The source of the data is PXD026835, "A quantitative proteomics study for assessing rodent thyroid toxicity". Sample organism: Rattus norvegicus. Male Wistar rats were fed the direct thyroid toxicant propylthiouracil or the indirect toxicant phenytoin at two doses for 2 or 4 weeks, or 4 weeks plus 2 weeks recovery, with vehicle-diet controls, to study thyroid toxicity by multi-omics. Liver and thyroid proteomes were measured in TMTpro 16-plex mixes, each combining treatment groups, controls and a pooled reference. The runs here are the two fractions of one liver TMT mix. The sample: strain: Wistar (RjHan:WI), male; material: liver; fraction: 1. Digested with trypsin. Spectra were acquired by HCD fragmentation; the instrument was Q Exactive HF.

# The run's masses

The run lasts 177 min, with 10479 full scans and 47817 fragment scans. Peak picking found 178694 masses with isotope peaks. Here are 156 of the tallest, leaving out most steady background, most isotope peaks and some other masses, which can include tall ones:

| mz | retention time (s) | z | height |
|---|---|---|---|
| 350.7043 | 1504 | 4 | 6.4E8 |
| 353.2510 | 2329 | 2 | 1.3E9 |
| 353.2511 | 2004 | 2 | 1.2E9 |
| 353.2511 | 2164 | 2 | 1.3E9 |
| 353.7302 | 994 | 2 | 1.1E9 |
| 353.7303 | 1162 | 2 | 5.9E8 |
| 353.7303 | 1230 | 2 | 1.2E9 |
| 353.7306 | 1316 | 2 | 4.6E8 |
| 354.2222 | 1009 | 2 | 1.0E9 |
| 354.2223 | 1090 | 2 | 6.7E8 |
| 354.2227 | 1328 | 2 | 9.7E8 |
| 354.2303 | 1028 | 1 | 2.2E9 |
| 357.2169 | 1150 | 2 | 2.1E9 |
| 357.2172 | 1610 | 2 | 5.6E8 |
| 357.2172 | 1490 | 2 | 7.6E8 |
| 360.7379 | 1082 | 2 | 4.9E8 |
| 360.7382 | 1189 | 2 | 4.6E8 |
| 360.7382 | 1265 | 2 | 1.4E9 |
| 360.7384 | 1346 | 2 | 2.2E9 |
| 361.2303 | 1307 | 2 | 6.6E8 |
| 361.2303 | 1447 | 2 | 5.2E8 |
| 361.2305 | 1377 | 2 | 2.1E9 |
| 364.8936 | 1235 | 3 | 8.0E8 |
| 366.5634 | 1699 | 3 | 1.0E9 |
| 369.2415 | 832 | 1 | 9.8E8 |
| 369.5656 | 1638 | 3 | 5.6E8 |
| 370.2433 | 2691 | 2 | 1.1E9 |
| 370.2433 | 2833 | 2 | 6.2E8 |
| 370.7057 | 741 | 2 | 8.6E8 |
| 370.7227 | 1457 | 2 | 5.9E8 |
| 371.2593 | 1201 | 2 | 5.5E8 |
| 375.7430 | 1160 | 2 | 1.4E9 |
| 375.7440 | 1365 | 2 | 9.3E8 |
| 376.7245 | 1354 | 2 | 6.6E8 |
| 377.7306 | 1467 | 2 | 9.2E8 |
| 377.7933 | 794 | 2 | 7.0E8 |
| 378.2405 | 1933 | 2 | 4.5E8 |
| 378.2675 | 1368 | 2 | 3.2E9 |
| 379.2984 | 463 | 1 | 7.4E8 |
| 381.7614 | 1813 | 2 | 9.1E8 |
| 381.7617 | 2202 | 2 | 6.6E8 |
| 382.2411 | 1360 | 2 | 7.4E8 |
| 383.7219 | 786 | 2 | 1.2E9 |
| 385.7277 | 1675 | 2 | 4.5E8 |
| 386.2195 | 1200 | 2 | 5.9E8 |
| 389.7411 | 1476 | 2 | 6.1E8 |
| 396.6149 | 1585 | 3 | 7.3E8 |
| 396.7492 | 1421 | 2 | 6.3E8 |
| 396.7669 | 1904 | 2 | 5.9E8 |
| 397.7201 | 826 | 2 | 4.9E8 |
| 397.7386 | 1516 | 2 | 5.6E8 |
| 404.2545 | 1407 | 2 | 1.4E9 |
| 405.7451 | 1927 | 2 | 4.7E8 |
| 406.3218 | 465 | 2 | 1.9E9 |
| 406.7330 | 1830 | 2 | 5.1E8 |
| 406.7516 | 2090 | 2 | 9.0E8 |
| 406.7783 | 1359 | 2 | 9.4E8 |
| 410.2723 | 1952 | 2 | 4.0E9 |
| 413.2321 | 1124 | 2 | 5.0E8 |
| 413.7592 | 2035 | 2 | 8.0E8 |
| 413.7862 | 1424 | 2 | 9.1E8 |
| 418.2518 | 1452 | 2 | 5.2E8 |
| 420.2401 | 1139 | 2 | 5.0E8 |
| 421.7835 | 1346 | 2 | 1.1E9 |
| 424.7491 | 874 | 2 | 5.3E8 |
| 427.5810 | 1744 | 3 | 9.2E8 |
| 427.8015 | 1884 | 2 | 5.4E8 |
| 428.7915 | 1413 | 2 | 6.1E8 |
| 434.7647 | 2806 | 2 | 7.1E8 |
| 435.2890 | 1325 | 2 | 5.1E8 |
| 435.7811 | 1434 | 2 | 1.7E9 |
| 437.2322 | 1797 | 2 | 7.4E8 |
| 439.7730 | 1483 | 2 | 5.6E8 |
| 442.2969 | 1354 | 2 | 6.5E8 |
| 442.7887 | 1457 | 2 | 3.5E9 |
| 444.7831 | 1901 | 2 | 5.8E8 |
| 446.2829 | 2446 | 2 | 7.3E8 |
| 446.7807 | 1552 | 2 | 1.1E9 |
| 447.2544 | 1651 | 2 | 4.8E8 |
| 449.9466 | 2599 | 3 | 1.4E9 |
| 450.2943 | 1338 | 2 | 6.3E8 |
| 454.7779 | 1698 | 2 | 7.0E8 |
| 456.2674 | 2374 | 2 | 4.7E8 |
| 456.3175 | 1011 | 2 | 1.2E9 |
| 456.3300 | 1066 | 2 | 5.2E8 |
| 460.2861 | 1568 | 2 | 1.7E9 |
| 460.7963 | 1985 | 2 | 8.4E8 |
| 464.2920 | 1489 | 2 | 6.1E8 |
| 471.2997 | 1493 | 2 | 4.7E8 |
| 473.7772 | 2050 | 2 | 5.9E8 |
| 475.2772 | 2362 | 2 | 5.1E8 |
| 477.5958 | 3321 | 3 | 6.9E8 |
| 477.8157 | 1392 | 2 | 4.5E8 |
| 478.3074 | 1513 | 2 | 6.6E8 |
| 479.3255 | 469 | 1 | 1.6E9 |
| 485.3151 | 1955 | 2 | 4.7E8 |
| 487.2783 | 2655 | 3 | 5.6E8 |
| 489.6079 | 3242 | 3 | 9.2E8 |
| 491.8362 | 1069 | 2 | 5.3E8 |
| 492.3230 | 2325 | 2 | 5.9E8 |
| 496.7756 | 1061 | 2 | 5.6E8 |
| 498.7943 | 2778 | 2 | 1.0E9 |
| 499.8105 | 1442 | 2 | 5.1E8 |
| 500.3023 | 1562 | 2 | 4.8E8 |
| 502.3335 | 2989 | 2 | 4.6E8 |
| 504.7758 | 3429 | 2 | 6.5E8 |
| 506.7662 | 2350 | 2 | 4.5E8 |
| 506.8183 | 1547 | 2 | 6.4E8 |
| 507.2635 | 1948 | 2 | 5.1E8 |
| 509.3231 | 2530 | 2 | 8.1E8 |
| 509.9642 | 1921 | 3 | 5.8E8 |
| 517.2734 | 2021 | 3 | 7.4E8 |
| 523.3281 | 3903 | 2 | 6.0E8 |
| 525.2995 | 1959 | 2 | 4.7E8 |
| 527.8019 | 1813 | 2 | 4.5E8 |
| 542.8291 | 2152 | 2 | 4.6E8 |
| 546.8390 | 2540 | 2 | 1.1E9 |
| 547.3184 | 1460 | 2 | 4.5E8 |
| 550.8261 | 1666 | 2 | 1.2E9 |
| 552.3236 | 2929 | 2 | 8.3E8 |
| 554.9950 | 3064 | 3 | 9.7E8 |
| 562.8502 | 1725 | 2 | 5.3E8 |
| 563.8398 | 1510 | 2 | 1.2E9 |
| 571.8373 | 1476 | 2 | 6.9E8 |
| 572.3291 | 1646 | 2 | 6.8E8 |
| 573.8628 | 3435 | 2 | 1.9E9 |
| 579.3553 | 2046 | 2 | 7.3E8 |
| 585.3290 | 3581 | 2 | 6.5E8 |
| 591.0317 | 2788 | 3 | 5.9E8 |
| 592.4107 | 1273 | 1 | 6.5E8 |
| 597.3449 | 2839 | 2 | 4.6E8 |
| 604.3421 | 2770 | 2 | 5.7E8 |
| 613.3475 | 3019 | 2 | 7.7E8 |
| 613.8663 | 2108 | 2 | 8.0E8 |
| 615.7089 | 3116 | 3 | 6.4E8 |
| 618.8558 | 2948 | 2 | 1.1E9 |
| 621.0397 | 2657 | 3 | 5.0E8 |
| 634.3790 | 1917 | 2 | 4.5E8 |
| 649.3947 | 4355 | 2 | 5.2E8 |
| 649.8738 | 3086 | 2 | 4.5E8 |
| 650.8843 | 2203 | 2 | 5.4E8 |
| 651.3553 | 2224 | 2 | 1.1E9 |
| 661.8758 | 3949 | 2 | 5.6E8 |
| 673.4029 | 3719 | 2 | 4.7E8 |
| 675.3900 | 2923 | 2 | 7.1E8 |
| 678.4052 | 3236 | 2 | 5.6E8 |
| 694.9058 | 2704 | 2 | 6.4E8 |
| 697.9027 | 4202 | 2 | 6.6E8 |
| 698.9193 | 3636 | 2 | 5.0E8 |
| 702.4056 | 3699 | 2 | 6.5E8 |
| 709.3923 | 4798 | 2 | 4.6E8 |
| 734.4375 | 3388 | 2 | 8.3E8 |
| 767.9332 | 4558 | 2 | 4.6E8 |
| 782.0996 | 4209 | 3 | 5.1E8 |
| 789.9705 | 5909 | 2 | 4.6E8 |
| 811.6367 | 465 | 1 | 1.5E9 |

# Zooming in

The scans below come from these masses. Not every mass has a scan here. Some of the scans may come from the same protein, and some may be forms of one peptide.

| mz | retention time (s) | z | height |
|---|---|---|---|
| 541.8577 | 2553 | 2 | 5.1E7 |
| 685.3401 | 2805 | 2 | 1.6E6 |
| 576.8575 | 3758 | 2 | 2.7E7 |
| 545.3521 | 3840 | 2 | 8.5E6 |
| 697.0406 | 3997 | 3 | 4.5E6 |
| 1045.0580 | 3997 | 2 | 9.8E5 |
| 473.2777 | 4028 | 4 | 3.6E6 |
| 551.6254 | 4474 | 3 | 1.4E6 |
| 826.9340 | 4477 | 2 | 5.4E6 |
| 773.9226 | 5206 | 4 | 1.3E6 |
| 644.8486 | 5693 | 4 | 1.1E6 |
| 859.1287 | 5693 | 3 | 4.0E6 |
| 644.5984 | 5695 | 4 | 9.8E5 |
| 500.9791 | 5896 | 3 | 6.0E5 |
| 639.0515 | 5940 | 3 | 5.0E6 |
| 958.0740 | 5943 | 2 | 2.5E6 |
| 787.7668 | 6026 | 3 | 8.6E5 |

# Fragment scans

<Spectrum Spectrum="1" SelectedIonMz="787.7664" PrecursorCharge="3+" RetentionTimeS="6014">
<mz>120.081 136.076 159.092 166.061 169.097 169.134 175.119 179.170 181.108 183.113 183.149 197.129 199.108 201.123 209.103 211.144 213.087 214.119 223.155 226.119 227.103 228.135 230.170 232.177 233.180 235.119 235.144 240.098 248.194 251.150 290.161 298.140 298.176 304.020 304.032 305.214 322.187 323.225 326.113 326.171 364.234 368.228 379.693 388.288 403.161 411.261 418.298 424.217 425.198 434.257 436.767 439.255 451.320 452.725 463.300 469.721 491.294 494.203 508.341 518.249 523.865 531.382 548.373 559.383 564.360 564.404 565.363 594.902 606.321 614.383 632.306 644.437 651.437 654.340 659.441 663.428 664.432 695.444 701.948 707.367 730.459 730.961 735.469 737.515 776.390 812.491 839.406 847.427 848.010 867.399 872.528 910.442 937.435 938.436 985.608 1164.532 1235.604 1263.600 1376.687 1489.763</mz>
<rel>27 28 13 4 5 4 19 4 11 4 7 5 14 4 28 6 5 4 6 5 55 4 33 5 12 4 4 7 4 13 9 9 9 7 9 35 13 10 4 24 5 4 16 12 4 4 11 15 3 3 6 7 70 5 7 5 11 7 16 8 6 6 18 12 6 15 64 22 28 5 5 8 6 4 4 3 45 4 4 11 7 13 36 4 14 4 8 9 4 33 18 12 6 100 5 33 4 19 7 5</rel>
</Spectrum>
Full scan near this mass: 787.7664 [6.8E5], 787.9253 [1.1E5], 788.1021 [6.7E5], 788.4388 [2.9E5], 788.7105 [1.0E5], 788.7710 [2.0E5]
Fragment ions: immonium W = 159.092; internal AP = 169.097; internal HA-CO = 181.108; internal PE-CO = 199.108; internal HA = 209.103; internal VGG = 214.119; internal LH-CO = 223.155; internal PE = 227.103; internal AVG = 228.135; internal LH = 251.150; internal APE = 298.140; whole tag = 305.214; internal LHA = 322.187; internal PEV = 326.171; internal ILH = 364.234; y6++ = 436.767; internal PEVI = 439.255; y1 = 451.320; a1 = 463.300; b1 = 491.294; y2 = 508.341; y3 = 565.363; b2 = 606.321; y4 = 664.432; b3 = 707.367; y5 = 735.469; a4 = 839.406; b4 = 867.399; y6 = 872.528; a5 = 910.442; b5 = 938.436; y7 = 985.608; b7 = 1164.532; a8 = 1235.604; b8 = 1263.600; b9 = 1376.687; b10 = 1489.763
Interpretation: (tmtpro)-WDTC(cam)APEVILHAVGGK(tmtpro) (99%)
Protein: 3'(2'),5'-bisphosphate nucleotidase 1 (Bpnt1, Q9Z1N4)

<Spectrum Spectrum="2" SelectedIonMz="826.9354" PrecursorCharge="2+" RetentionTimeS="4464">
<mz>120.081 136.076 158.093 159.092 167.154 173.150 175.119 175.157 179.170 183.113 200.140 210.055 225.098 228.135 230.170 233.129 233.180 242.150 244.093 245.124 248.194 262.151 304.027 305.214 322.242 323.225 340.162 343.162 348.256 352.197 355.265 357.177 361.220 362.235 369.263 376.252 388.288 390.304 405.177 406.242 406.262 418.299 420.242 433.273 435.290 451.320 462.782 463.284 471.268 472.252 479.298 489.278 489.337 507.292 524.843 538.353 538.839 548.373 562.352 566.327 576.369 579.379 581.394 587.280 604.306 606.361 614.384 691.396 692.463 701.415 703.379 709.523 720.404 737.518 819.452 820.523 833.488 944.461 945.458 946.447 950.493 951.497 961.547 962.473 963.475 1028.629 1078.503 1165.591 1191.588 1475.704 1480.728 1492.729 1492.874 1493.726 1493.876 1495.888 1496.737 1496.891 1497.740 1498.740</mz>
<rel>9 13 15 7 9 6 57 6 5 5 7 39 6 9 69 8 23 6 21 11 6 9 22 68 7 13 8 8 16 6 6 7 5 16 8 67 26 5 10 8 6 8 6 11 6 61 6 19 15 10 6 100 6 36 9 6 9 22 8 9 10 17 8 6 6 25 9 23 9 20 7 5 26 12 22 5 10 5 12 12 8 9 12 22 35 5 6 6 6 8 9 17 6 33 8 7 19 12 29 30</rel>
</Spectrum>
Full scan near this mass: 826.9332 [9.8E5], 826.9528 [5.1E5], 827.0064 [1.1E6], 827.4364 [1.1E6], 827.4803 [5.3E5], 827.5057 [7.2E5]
Fragment ions: y1-NH3 = 158.093; y1 = 175.119; y2-NH3 = 245.124; y2 = 262.151; whole tag = 305.214; internal VDQ = 343.162; internal LDQ = 357.177; y3 = 361.220; b1 = 362.235; a2 = 435.290; b2 = 463.284; y4-H2O = 471.268; y4-NH3 = 472.252; y4 = 489.278; a3 = 548.373; b3 = 576.369; y5-NH3 = 587.280; y5 = 604.306; b4 = 691.396; y6 = 703.379; b5 = 819.452; y8-H2O = 944.461; b6 = 950.493; b6 iso1 = 951.497; y8 = 962.473
Interpretation: (tmtpro)-GTLDQMVDQVSR (99%)
Protein: Kynurenine formamidase (Afmid, M0RC77)
Further peaks fit a co-eluting peptide: (tmtpro)-AMVNLQIQK(tmtpro) (2+), giving y1 = 451.320; b2 = 507.292; y2 = 579.379; b3 = 606.361; y3 = 692.463; b4 = 720.404; y4 = 820.523; b5 = 833.488; b6 = 961.547

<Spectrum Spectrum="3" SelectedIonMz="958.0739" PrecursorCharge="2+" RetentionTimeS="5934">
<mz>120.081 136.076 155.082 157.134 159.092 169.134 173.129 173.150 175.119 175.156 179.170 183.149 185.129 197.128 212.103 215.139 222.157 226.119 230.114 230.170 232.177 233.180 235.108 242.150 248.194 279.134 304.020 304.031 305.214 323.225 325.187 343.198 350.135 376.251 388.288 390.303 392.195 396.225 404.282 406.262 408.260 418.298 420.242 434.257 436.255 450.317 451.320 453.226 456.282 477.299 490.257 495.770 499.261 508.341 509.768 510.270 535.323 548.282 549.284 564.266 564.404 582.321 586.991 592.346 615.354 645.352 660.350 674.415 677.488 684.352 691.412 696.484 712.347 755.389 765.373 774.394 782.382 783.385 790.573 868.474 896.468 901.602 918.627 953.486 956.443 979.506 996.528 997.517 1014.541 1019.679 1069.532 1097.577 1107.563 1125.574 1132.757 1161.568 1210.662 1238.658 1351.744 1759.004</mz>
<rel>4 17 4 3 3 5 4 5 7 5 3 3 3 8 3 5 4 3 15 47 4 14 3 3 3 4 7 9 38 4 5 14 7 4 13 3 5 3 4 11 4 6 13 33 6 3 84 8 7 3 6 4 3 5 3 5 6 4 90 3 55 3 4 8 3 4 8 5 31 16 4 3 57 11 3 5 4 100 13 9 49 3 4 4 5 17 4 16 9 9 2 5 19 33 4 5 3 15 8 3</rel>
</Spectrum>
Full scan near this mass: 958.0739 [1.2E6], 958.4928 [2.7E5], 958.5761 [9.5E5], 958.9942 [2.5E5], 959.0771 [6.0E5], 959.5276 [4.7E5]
Fragment ions: immonium Y = 136.076; internal AL-CO = 157.134; internal AL = 185.129; internal LT-H2O = 197.128; internal TQ-H2O = 212.103; internal LT = 215.139; internal TQ = 230.114; internal YA = 235.108; internal QI = 242.150; whole tag = 305.214; internal LTQ-H2O = 325.187; internal LTQ = 343.198; internal DYA = 350.135; a1 = 406.262; b1 = 434.257; y1 = 451.320; internal LTQI = 456.282; b2 = 549.284; y2 = 564.404; y3 = 677.488; a3 = 684.352; b3 = 712.347; a4 = 755.389; b4-H2O = 765.373; b4 = 783.385; y4 = 790.573; a5 = 868.474; b5 = 896.468; y5-NH3 = 901.602; y5 = 918.627; b6-H2O = 979.506; b6 = 997.517; y6 = 1019.679; a7 = 1097.577; b7-H2O = 1107.563; b7 = 1125.574; y7 = 1132.757; a8 = 1210.662; b8 = 1238.658; b9 = 1351.744
Interpretation: (tmtpro)-EDYALTQIILK(tmtpro) (99%)
Protein: Kynurenine formamidase (Afmid, M0RC77)

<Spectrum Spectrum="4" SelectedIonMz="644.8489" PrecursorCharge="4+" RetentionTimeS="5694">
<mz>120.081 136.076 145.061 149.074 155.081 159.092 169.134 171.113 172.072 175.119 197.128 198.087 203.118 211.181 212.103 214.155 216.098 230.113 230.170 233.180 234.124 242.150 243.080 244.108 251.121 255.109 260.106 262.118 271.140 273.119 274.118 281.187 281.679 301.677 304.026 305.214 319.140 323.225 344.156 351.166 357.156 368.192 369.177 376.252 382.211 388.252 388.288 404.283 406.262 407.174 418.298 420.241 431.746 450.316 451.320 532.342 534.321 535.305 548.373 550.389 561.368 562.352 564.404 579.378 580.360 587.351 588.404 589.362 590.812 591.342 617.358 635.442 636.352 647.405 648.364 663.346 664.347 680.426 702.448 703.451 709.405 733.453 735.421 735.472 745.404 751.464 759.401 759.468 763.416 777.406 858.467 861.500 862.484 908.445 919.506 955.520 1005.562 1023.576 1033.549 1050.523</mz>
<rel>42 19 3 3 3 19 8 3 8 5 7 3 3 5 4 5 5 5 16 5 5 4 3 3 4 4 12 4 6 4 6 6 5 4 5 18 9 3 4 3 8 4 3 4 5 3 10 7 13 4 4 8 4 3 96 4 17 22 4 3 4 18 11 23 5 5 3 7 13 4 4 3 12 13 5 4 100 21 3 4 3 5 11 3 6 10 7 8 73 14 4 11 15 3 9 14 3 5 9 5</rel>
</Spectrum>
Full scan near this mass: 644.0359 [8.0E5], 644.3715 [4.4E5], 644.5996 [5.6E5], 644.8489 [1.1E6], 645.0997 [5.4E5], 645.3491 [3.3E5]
Fragment ions: immonium F = 120.081; internal GS = 145.061; internal IG = 171.113; internal GN = 172.072; internal SQ-H2O = 198.087; internal TQ-H2O = 212.103; internal QI-CO = 214.155; internal SQ = 216.098; internal TQ = 230.113; internal NF-CO = 234.124; internal QI = 242.150; internal GSQ-H2O = 255.109; internal MQ = 260.106; internal NF = 262.118; internal VGN = 271.140; internal GSQ = 273.119; y2-NH3++ = 281.679; whole tag = 305.214; internal GNF = 319.140; internal GSQA = 344.156; b1 = 406.262; internal FMQ = 407.174; y1 = 451.320; b2 = 535.305; y2-H2O = 561.368; y2-NH3 = 562.352; y2 = 579.378; a3 = 636.352; b3 = 664.347; y3 = 680.426; y4-H2O = 733.453; a4 = 735.421; b4-H2O = 745.404; y4 = 751.464; b4 = 763.416; b5 = 862.484; b6 = 919.506; y7-H2O = 1005.562; y7 = 1023.576; b7 = 1033.549
Interpretation: (tmtpro)-TEEVVGNFMQIGSQATQK(tmtpro) with an M+1 precursor (99%)
Protein: Kynurenine formamidase (Afmid, M0RC77)

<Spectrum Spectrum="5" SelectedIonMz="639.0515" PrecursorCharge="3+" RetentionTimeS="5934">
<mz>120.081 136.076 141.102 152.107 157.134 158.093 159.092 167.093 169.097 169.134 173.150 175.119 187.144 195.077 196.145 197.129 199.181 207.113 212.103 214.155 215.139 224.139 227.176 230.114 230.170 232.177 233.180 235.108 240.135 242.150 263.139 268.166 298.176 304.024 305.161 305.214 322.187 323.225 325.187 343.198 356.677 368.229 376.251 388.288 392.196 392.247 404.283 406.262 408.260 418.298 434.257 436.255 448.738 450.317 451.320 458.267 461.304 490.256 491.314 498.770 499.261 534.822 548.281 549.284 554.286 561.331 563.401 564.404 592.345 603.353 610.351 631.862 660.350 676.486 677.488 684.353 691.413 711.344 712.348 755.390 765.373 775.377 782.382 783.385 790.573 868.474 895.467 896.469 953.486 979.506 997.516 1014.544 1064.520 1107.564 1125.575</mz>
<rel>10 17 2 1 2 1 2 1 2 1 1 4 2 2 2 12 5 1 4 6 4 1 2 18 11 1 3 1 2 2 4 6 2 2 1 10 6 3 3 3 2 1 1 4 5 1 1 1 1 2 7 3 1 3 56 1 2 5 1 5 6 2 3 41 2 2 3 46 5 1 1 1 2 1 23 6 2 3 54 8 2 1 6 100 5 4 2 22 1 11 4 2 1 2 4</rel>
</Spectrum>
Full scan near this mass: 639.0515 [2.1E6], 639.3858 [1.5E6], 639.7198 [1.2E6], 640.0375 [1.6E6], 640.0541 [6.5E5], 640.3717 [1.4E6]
The same neutral mass as scan 3, in a different charge state and at about the same time. Shared peaks include that scan's b4, b5, b6, b7, y1, y2, y3 and y4.
Fragment ions: immonium Y = 136.076; internal LT-CO = 187.144; internal LT-H2O = 197.129; internal II-CO = 199.181; internal YA-CO = 207.113; internal TQ-H2O = 212.103; internal QI-CO = 214.155; internal LT = 215.139; internal II = 227.176; internal TQ = 230.114; internal YA = 235.108; internal QI = 242.150; whole tag = 305.214; internal LTQ-H2O = 325.187; internal LTQ = 343.198; a1 = 406.262; b1 = 434.257; y1 = 451.320; b2 = 549.284; y2 = 564.404; y3 = 677.488; a3 = 684.353; b3 = 712.348; a4 = 755.390; b4-H2O = 765.373; b4 = 783.385; y4 = 790.573; a5 = 868.474; b5 = 896.469; b6-H2O = 979.506; b6 = 997.516; b7-H2O = 1107.564; b7 = 1125.575
Interpretation: (tmtpro)-EDYALTQIILK(tmtpro) (99%)
Protein: Kynurenine formamidase (Afmid, M0RC77)

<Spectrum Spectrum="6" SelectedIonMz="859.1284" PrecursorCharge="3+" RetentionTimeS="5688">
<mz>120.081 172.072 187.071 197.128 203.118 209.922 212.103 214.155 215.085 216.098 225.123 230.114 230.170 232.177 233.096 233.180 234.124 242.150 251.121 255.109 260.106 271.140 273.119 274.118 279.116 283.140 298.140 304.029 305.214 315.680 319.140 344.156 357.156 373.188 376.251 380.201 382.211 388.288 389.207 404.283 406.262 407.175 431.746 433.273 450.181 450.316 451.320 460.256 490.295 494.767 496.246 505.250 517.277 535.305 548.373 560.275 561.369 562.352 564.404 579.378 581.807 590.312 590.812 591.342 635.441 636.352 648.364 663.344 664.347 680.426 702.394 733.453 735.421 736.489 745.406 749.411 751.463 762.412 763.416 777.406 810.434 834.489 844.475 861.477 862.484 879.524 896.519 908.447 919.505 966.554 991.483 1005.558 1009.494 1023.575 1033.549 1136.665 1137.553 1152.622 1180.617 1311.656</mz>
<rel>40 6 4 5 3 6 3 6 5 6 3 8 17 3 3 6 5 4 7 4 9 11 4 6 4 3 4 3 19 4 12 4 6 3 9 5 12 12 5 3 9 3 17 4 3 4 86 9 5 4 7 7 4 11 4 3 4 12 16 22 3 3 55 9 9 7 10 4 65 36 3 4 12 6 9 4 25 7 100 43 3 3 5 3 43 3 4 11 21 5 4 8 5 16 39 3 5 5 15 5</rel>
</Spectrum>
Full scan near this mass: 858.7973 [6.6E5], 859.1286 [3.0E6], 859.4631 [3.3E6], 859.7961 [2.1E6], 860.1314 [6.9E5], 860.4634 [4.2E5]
Fragment ions: immonium F = 120.081; internal GN = 172.072; internal TQ-H2O = 212.103; internal QI-CO = 214.155; internal SQ = 216.098; internal TQ = 230.114; internal QI = 242.150; internal FM-CO = 251.121; internal GSQ-H2O = 255.109; internal MQ = 260.106; internal VGN = 271.140; internal GSQ = 273.119; internal FM = 279.116; whole tag = 305.214; internal GNF = 319.140; internal GSQA = 344.156; internal MQI = 373.188; b1 = 406.262; internal FMQ = 407.175; internal GNFM = 450.181; y1 = 451.320; b2 = 535.305; y2-H2O = 561.369; y2-NH3 = 562.352; y2 = 579.378; a3 = 636.352; b3 = 664.347; y3 = 680.426; y4-H2O = 733.453; a4 = 735.421; b4-H2O = 745.406; y4 = 751.463; b4 = 763.416; a5 = 834.489; b5-H2O = 844.475; b5 = 862.484; y5 = 879.524; b6 = 919.505; y6 = 966.554; y7-H2O = 1005.558; y7 = 1023.575; b7 = 1033.549; y8 = 1136.665; a8 = 1152.622; b8 = 1180.617; b9 = 1311.656
Interpretation: (tmtpro)-TEEVVGNFMQIGSQATQK(tmtpro) (99%)
Protein: Kynurenine formamidase (Afmid, M0RC77)

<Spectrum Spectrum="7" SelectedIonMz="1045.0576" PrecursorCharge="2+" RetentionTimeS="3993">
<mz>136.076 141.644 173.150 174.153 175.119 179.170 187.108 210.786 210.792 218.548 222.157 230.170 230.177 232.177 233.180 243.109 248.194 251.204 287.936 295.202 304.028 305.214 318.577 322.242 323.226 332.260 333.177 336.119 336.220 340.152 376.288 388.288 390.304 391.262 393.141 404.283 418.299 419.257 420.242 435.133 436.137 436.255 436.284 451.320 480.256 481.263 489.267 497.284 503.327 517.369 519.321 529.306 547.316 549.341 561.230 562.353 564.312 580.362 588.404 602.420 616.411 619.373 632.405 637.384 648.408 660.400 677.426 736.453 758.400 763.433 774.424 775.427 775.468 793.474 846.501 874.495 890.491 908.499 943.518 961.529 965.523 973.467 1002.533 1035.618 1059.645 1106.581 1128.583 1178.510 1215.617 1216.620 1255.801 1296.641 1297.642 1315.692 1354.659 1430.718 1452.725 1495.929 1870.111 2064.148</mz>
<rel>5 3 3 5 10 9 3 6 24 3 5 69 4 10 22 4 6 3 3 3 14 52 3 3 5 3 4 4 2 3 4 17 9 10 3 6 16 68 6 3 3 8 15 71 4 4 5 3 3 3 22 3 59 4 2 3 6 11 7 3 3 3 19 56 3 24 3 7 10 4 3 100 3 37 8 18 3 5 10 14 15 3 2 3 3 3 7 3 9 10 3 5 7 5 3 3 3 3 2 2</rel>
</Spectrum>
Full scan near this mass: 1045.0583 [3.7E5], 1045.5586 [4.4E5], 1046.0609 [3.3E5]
Fragment ions: immonium Y = 136.076; internal VS = 187.108; whole tag = 305.214; internal YGD = 336.119; a1 = 391.262; internal YGDG = 393.141; b1 = 419.257; y1 = 451.320; a2 = 519.321; b2-H2O = 529.306; b2 = 547.316; y2-H2O = 562.353; y2 = 580.362; y3-H2O = 619.373; a3 = 632.405; y3 = 637.384; b3 = 660.400; y4 = 736.453; b4-NH3 = 758.400; b4 = 775.427; y5-H2O = 775.468; y5 = 793.474; a5 = 846.501; b5 = 874.495; y6-H2O = 890.491; y6 = 908.499; b6-H2O = 943.518; b6 = 961.529; y7 = 965.523; b7-H2O = 1106.581; y8 = 1128.583; y9 = 1215.617; y9 iso1 = 1216.620; b9 = 1296.641; b9 iso1 = 1297.642; b11 = 1452.725
Interpretation: (tmtpro)-NQLDVSYGDGVGEK(tmtpro) (99%)
Protein: Kynurenine formamidase (Afmid, M0RC77)

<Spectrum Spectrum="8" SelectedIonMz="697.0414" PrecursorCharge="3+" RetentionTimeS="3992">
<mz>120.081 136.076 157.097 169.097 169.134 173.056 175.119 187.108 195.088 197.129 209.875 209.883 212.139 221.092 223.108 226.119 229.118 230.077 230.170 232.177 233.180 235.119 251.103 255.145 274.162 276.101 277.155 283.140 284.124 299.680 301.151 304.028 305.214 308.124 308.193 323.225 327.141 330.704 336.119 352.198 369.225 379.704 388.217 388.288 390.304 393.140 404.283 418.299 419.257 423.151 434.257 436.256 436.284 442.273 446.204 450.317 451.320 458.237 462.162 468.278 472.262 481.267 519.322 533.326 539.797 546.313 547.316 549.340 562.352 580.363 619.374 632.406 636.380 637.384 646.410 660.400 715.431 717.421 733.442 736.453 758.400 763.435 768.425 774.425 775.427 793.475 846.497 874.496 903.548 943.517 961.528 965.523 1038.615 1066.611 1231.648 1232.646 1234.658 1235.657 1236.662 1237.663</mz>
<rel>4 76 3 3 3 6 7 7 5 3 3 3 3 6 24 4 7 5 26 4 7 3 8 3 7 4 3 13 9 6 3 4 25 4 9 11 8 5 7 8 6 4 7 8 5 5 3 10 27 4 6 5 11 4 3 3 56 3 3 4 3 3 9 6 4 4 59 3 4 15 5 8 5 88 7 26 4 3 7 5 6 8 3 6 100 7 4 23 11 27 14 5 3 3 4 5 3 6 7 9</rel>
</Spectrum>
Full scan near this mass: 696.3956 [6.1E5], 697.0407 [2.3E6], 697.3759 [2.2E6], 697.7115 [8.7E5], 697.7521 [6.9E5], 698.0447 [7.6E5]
Same neutral mass as scan 7, at another charge and at about the same time. Shared peaks include scan 7's b5, b6, y1, y2, y3, y4, y5 and y7.
Fragment ions: immonium Y = 136.076; internal GV = 157.097; internal VS-H2O = 169.097; internal GD = 173.056; internal VS = 187.108; internal YG = 221.092; internal SY-CO = 223.108; internal LD = 229.118; internal GDG = 230.077; internal SY = 251.103; whole tag = 305.214; internal SYG = 308.124; internal YGD = 336.119; internal YGDG = 393.140; b1 = 419.257; internal SYGD = 423.151; y1 = 451.320; a2 = 519.322; b2 = 547.316; y2-H2O = 562.352; y2 = 580.363; y3-H2O = 619.374; a3 = 632.406; y3 = 637.384; b3 = 660.400; y4 = 736.453; b4-NH3 = 758.400; b4 = 775.427; y5 = 793.475; a5 = 846.497; b5 = 874.496; b6-H2O = 943.517; b6 = 961.528; y7 = 965.523
Interpretation: (tmtpro)-NQLDVSYGDGVGEK(tmtpro) (99%)
Protein: Kynurenine formamidase (Afmid, M0RC77)

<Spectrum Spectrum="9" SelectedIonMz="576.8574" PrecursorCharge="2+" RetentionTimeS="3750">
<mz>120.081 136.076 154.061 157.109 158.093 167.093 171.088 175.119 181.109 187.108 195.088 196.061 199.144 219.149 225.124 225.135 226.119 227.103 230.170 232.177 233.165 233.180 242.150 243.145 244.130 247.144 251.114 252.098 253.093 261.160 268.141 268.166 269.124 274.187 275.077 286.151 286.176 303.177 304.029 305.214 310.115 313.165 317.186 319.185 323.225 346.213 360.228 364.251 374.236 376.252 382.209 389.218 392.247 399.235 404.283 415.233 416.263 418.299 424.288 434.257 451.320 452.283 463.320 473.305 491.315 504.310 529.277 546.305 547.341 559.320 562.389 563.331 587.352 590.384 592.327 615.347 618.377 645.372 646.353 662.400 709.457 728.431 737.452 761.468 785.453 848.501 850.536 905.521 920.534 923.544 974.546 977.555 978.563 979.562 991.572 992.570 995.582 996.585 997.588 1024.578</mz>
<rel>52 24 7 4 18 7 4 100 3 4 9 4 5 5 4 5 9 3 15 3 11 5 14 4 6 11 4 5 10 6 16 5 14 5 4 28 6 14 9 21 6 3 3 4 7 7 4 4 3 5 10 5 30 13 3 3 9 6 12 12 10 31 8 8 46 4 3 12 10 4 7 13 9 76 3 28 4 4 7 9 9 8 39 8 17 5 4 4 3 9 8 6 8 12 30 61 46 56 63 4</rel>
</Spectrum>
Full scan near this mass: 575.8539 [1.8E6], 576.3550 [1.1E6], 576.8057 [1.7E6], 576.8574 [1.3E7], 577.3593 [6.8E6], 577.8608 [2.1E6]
Fragment ions: immonium F = 120.081; y1-H2O = 157.109; y1-NH3 = 158.093; y1 = 175.119; y2-NH3 = 286.151; y2 = 303.177; whole tag = 305.214; internal VVF = 346.213; internal VFL = 360.228; a1 = 364.251; internal FLQ = 389.218; b1 = 392.247; y3-NH3 = 399.235; y3 = 416.263; a2 = 463.320; b2-H2O = 473.305; b2 = 491.315; y4-NH3 = 546.305; a3 = 562.389; y4 = 563.331; b3 = 590.384; y5-NH3 = 645.372; y5 = 662.400; a4 = 709.457; b4 = 737.452; y6 = 761.468; b5 = 850.536
Interpretation: (tmtpro)-SVVFLQR (99%)
Protein: Kynurenine formamidase (Afmid, M0RC77)

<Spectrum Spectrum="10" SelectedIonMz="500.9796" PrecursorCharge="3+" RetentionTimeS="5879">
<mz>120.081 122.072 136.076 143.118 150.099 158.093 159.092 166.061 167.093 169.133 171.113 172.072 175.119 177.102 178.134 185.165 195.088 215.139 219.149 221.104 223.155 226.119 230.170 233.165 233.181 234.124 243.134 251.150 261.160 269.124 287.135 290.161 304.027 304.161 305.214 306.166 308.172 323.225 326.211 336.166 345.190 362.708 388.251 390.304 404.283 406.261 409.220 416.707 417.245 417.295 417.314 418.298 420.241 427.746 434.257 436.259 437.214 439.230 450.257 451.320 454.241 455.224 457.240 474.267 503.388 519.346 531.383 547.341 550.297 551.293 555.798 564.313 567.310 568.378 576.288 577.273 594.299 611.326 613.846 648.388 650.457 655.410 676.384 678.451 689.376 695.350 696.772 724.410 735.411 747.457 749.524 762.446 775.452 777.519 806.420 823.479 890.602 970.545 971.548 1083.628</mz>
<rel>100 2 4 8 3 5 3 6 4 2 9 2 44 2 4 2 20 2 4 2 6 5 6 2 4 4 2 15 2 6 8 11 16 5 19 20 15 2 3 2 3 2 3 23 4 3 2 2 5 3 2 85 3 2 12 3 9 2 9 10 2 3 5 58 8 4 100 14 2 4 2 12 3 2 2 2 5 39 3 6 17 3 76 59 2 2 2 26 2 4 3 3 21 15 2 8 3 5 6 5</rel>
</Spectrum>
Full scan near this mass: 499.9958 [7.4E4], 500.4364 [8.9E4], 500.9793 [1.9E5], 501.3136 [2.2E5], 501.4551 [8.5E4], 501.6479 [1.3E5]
Fragment ions: immonium F = 120.081; internal GL-CO = 143.118; y1-NH3 = 158.093; internal HG-CO = 167.093; internal GL = 171.113; y1 = 175.119; internal HG = 195.088; internal LE-CO = 215.139; internal LH-CO = 223.155; internal LF-CO = 233.165; internal LE = 243.134; internal LH = 251.150; internal LF = 261.160; y2-NH3 = 287.135; y2 = 304.161; whole tag = 305.214; y5++ = 306.166; internal LHG = 308.172; y6++ = 362.708; a1 = 390.304; y3 = 417.245; b1 = 418.298; internal HGLE = 437.214; y4-NH3 = 457.240; y4 = 474.267; a2 = 503.388; b2 = 531.383; y5-NH3 = 594.299; y5 = 611.326; a3 = 650.457; b3 = 678.451; y6 = 724.410; a4 = 749.524; b4 = 777.519; y7 = 823.479; b5 = 890.602; y8 = 970.545; y8 iso1 = 971.548; y9 = 1083.628
Interpretation: (tmtpro)-LLFVLHGLER (99%)
Protein: NLR family member X1 (Nlrx1, Q5FVQ8)

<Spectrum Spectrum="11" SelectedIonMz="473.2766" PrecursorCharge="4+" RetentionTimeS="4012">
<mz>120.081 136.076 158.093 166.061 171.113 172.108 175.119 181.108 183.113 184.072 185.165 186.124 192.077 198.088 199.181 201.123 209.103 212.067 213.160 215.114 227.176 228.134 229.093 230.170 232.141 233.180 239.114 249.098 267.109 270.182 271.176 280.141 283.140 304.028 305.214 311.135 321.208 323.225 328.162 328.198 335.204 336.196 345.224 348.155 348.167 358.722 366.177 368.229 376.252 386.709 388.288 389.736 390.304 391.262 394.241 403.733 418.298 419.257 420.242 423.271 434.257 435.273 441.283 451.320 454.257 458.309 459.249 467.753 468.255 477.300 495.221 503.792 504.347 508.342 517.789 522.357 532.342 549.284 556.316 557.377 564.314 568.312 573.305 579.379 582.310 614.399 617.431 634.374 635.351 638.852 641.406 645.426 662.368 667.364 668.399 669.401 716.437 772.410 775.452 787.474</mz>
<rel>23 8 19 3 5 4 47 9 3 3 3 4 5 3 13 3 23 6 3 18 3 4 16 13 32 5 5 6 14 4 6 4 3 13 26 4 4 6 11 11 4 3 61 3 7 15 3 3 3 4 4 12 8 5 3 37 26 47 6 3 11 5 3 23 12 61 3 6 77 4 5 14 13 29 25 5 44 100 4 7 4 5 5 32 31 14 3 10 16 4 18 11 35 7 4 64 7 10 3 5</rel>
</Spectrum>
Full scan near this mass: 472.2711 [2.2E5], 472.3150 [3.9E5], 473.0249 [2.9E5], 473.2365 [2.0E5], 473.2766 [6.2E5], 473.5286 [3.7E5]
Fragment ions: y1-NH3 = 158.093; internal LG = 171.113; y1 = 175.119; internal VL-CO = 185.165; internal LL-CO = 199.181; internal VL = 213.160; y2-NH3 = 215.114; internal LL = 227.176; y2 = 232.141; internal HE-CO = 239.114; internal HE-H2O = 249.098; internal HE = 267.109; internal LGV = 270.182; whole tag = 305.214; y3-NH3 = 328.198; b3++ = 335.204; y3 = 345.224; internal HEV-H2O = 348.167; internal HEV = 366.177; a1 = 391.262; b4++ = 403.733; b1 = 419.257; y4-NH3 = 441.283; y4 = 458.309; b5-H2O++ = 459.249; b5++ = 468.255; internal HEVE = 495.221; a2 = 504.347; b6++ = 517.789; b2 = 532.342; y5 = 557.377; b7-H2O++ = 573.305; b7++ = 582.310; y6 = 614.399; b8++ = 638.852; a3 = 641.406; b9++ = 667.364; b3 = 669.401
Interpretation: (tmtpro)-NLHHEVELGVLLGR (99%)
Protein: Oxaloacetate tautomerase FAHD1, mitochondrial (Fahd1, Q6AYQ8)

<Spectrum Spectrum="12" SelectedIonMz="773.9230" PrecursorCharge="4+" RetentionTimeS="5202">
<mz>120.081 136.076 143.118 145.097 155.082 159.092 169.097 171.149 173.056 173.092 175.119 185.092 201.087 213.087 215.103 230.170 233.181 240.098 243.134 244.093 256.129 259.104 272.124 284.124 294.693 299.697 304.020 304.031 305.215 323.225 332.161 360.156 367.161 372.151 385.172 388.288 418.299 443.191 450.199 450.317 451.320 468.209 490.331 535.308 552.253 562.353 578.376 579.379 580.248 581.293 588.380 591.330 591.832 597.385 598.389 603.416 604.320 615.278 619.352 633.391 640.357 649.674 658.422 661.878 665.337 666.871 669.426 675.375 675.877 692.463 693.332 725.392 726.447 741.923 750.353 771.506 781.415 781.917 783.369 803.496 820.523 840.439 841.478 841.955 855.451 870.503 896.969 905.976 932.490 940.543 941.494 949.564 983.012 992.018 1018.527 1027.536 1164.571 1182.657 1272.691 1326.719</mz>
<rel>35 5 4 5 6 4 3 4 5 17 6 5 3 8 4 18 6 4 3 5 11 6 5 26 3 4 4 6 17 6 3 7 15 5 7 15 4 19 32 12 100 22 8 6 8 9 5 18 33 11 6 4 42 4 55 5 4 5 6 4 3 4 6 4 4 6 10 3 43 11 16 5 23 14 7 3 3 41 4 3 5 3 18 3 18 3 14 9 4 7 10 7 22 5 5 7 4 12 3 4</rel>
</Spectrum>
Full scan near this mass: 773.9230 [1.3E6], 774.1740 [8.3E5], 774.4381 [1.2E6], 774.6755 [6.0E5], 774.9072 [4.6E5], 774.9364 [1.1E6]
Fragment ions: immonium F = 120.081; internal PA = 169.097; internal DG = 173.056; a2 = 173.092; internal PD-CO = 185.092; b2 = 201.087; internal PD = 213.087; internal VD = 215.103; b3-H2O = 240.098; internal DGA = 244.093; internal SGN = 259.104; internal VDG = 272.124; internal APD = 284.124; y2++ = 299.697; whole tag = 305.215; internal PDF = 360.156; b4 = 372.151; b5 = 443.191; y1 = 451.320; internal GK(tmtpro) = 490.331; a6 = 552.253; b6 = 580.248; b9++ = 591.832; y2 = 598.389; internal IGK(tmtpro) = 603.416; b15+++ = 604.320; b10++ = 640.357; internal GK(tmtpro)PA = 658.422; a7 = 665.337; b11-H2O++ = 666.871; y3 = 669.426; b11++ = 675.877; b7 = 693.332; y4 = 726.447; b8 = 750.353; b13++ = 781.917; y5 = 841.478; b14++ = 855.451; b15-H2O++ = 896.969; b15++ = 905.976; b16-H2O++ = 932.490; y6 = 940.543; b16++ = 941.494; b17-H2O++ = 983.012; b17++ = 992.018; b18-H2O++ = 1018.527; b18++ = 1027.536; b9 = 1182.657
Interpretation: (ac)-ASGNAHIGK(tmtpro)PAPDFTATAVVDGAFK(tmtpro) (99%)
Protein: a variant or close relative of Peroxiredoxin-2 (Prdx2, P35704)

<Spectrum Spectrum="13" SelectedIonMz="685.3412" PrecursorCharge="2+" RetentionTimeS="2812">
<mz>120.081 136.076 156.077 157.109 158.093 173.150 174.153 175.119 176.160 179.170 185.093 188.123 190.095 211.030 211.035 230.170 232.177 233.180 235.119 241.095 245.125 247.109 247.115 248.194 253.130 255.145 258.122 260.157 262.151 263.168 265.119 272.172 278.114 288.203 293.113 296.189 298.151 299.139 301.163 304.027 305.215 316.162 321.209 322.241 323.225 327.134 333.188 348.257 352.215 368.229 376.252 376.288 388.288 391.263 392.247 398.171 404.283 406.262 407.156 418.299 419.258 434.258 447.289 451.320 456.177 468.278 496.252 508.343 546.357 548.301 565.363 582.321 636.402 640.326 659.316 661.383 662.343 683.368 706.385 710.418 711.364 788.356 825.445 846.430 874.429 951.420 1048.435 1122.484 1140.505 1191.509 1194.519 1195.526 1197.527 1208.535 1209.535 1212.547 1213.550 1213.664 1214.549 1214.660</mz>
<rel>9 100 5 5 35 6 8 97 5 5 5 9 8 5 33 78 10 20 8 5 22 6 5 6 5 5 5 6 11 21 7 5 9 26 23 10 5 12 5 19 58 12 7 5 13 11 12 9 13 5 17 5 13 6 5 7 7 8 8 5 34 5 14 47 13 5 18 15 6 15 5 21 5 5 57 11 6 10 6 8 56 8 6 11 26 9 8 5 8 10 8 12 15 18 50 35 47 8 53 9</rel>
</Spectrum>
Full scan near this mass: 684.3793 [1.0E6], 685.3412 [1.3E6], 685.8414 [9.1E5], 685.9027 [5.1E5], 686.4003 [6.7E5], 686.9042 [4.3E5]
Fragment ions: immonium Y = 136.076; y1-H2O = 157.109; y1-NH3 = 158.093; y1 = 175.119; y2-NH3 = 245.125; y2 = 262.151; whole tag = 305.215; y3-NH3 = 316.162; y3 = 333.188; a1 = 391.263; internal YYA = 398.171; b1 = 419.258; internal YEY = 456.177; y4 = 496.252; b2 = 582.321; y5 = 659.316; a3 = 683.368; b3 = 711.364; y6 = 788.356; a4 = 846.430; b4 = 874.429; y7 = 951.420
Interpretation: (tmtpro)-NYEYYASR (99%)
Protein: 3'(2'),5'-bisphosphate nucleotidase 1 (Bpnt1, Q9Z1N4)

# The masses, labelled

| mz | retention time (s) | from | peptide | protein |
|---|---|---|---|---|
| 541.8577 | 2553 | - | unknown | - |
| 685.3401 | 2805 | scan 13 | (tmtpro)-NYEYYASR | Bpnt1 |
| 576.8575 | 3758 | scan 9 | (tmtpro)-SVVFLQR | Afmid |
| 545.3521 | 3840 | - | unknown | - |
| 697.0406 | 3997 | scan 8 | (tmtpro)-NQLDVSYGDGVGEK(tmtpro) | Afmid |
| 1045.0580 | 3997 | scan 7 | (tmtpro)-NQLDVSYGDGVGEK(tmtpro) | Afmid |
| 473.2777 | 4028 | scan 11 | (tmtpro)-NLHHEVELGVLLGR | Fahd1 |
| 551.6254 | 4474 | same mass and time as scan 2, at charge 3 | (tmtpro)-GTLDQMVDQVSR | Afmid |
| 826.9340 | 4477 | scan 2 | (tmtpro)-GTLDQMVDQVSR | Afmid |
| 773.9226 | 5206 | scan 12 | (ac)-ASGNAHIGK(tmtpro)PAPDFTATAVVDGAFK(tmtpro) | a variant or close relative of Prdx2 |
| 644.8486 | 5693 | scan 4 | (tmtpro)-TEEVVGNFMQIGSQATQK(tmtpro) with an M+1 precursor | Afmid |
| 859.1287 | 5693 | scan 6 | (tmtpro)-TEEVVGNFMQIGSQATQK(tmtpro) | Afmid |
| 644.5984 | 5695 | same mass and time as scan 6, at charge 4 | (tmtpro)-TEEVVGNFMQIGSQATQK(tmtpro) | Afmid |
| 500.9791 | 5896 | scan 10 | (tmtpro)-LLFVLHGLER | Nlrx1 |
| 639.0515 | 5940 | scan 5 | (tmtpro)-EDYALTQIILK(tmtpro) | Afmid |
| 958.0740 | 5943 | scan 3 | (tmtpro)-EDYALTQIILK(tmtpro) | Afmid |
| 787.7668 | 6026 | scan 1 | (tmtpro)-WDTC(cam)APEVILHAVGGK(tmtpro) | Bpnt1 |

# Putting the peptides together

- Scans 1 and 13: 2 peptides of 3'(2'),5'-bisphosphate nucleotidase 1 (Bpnt1, Q9Z1N4). These scans cover residues 246-261 and 290-297 of its 308 residues.
- Scans 2, 3, 4, 5, 6, 7, 8 and 9: 5 peptides of Kynurenine formamidase (Afmid, M0RC77). These scans cover residues 37-54, 61-74, 131-149 and 290-300 of its 306 residues.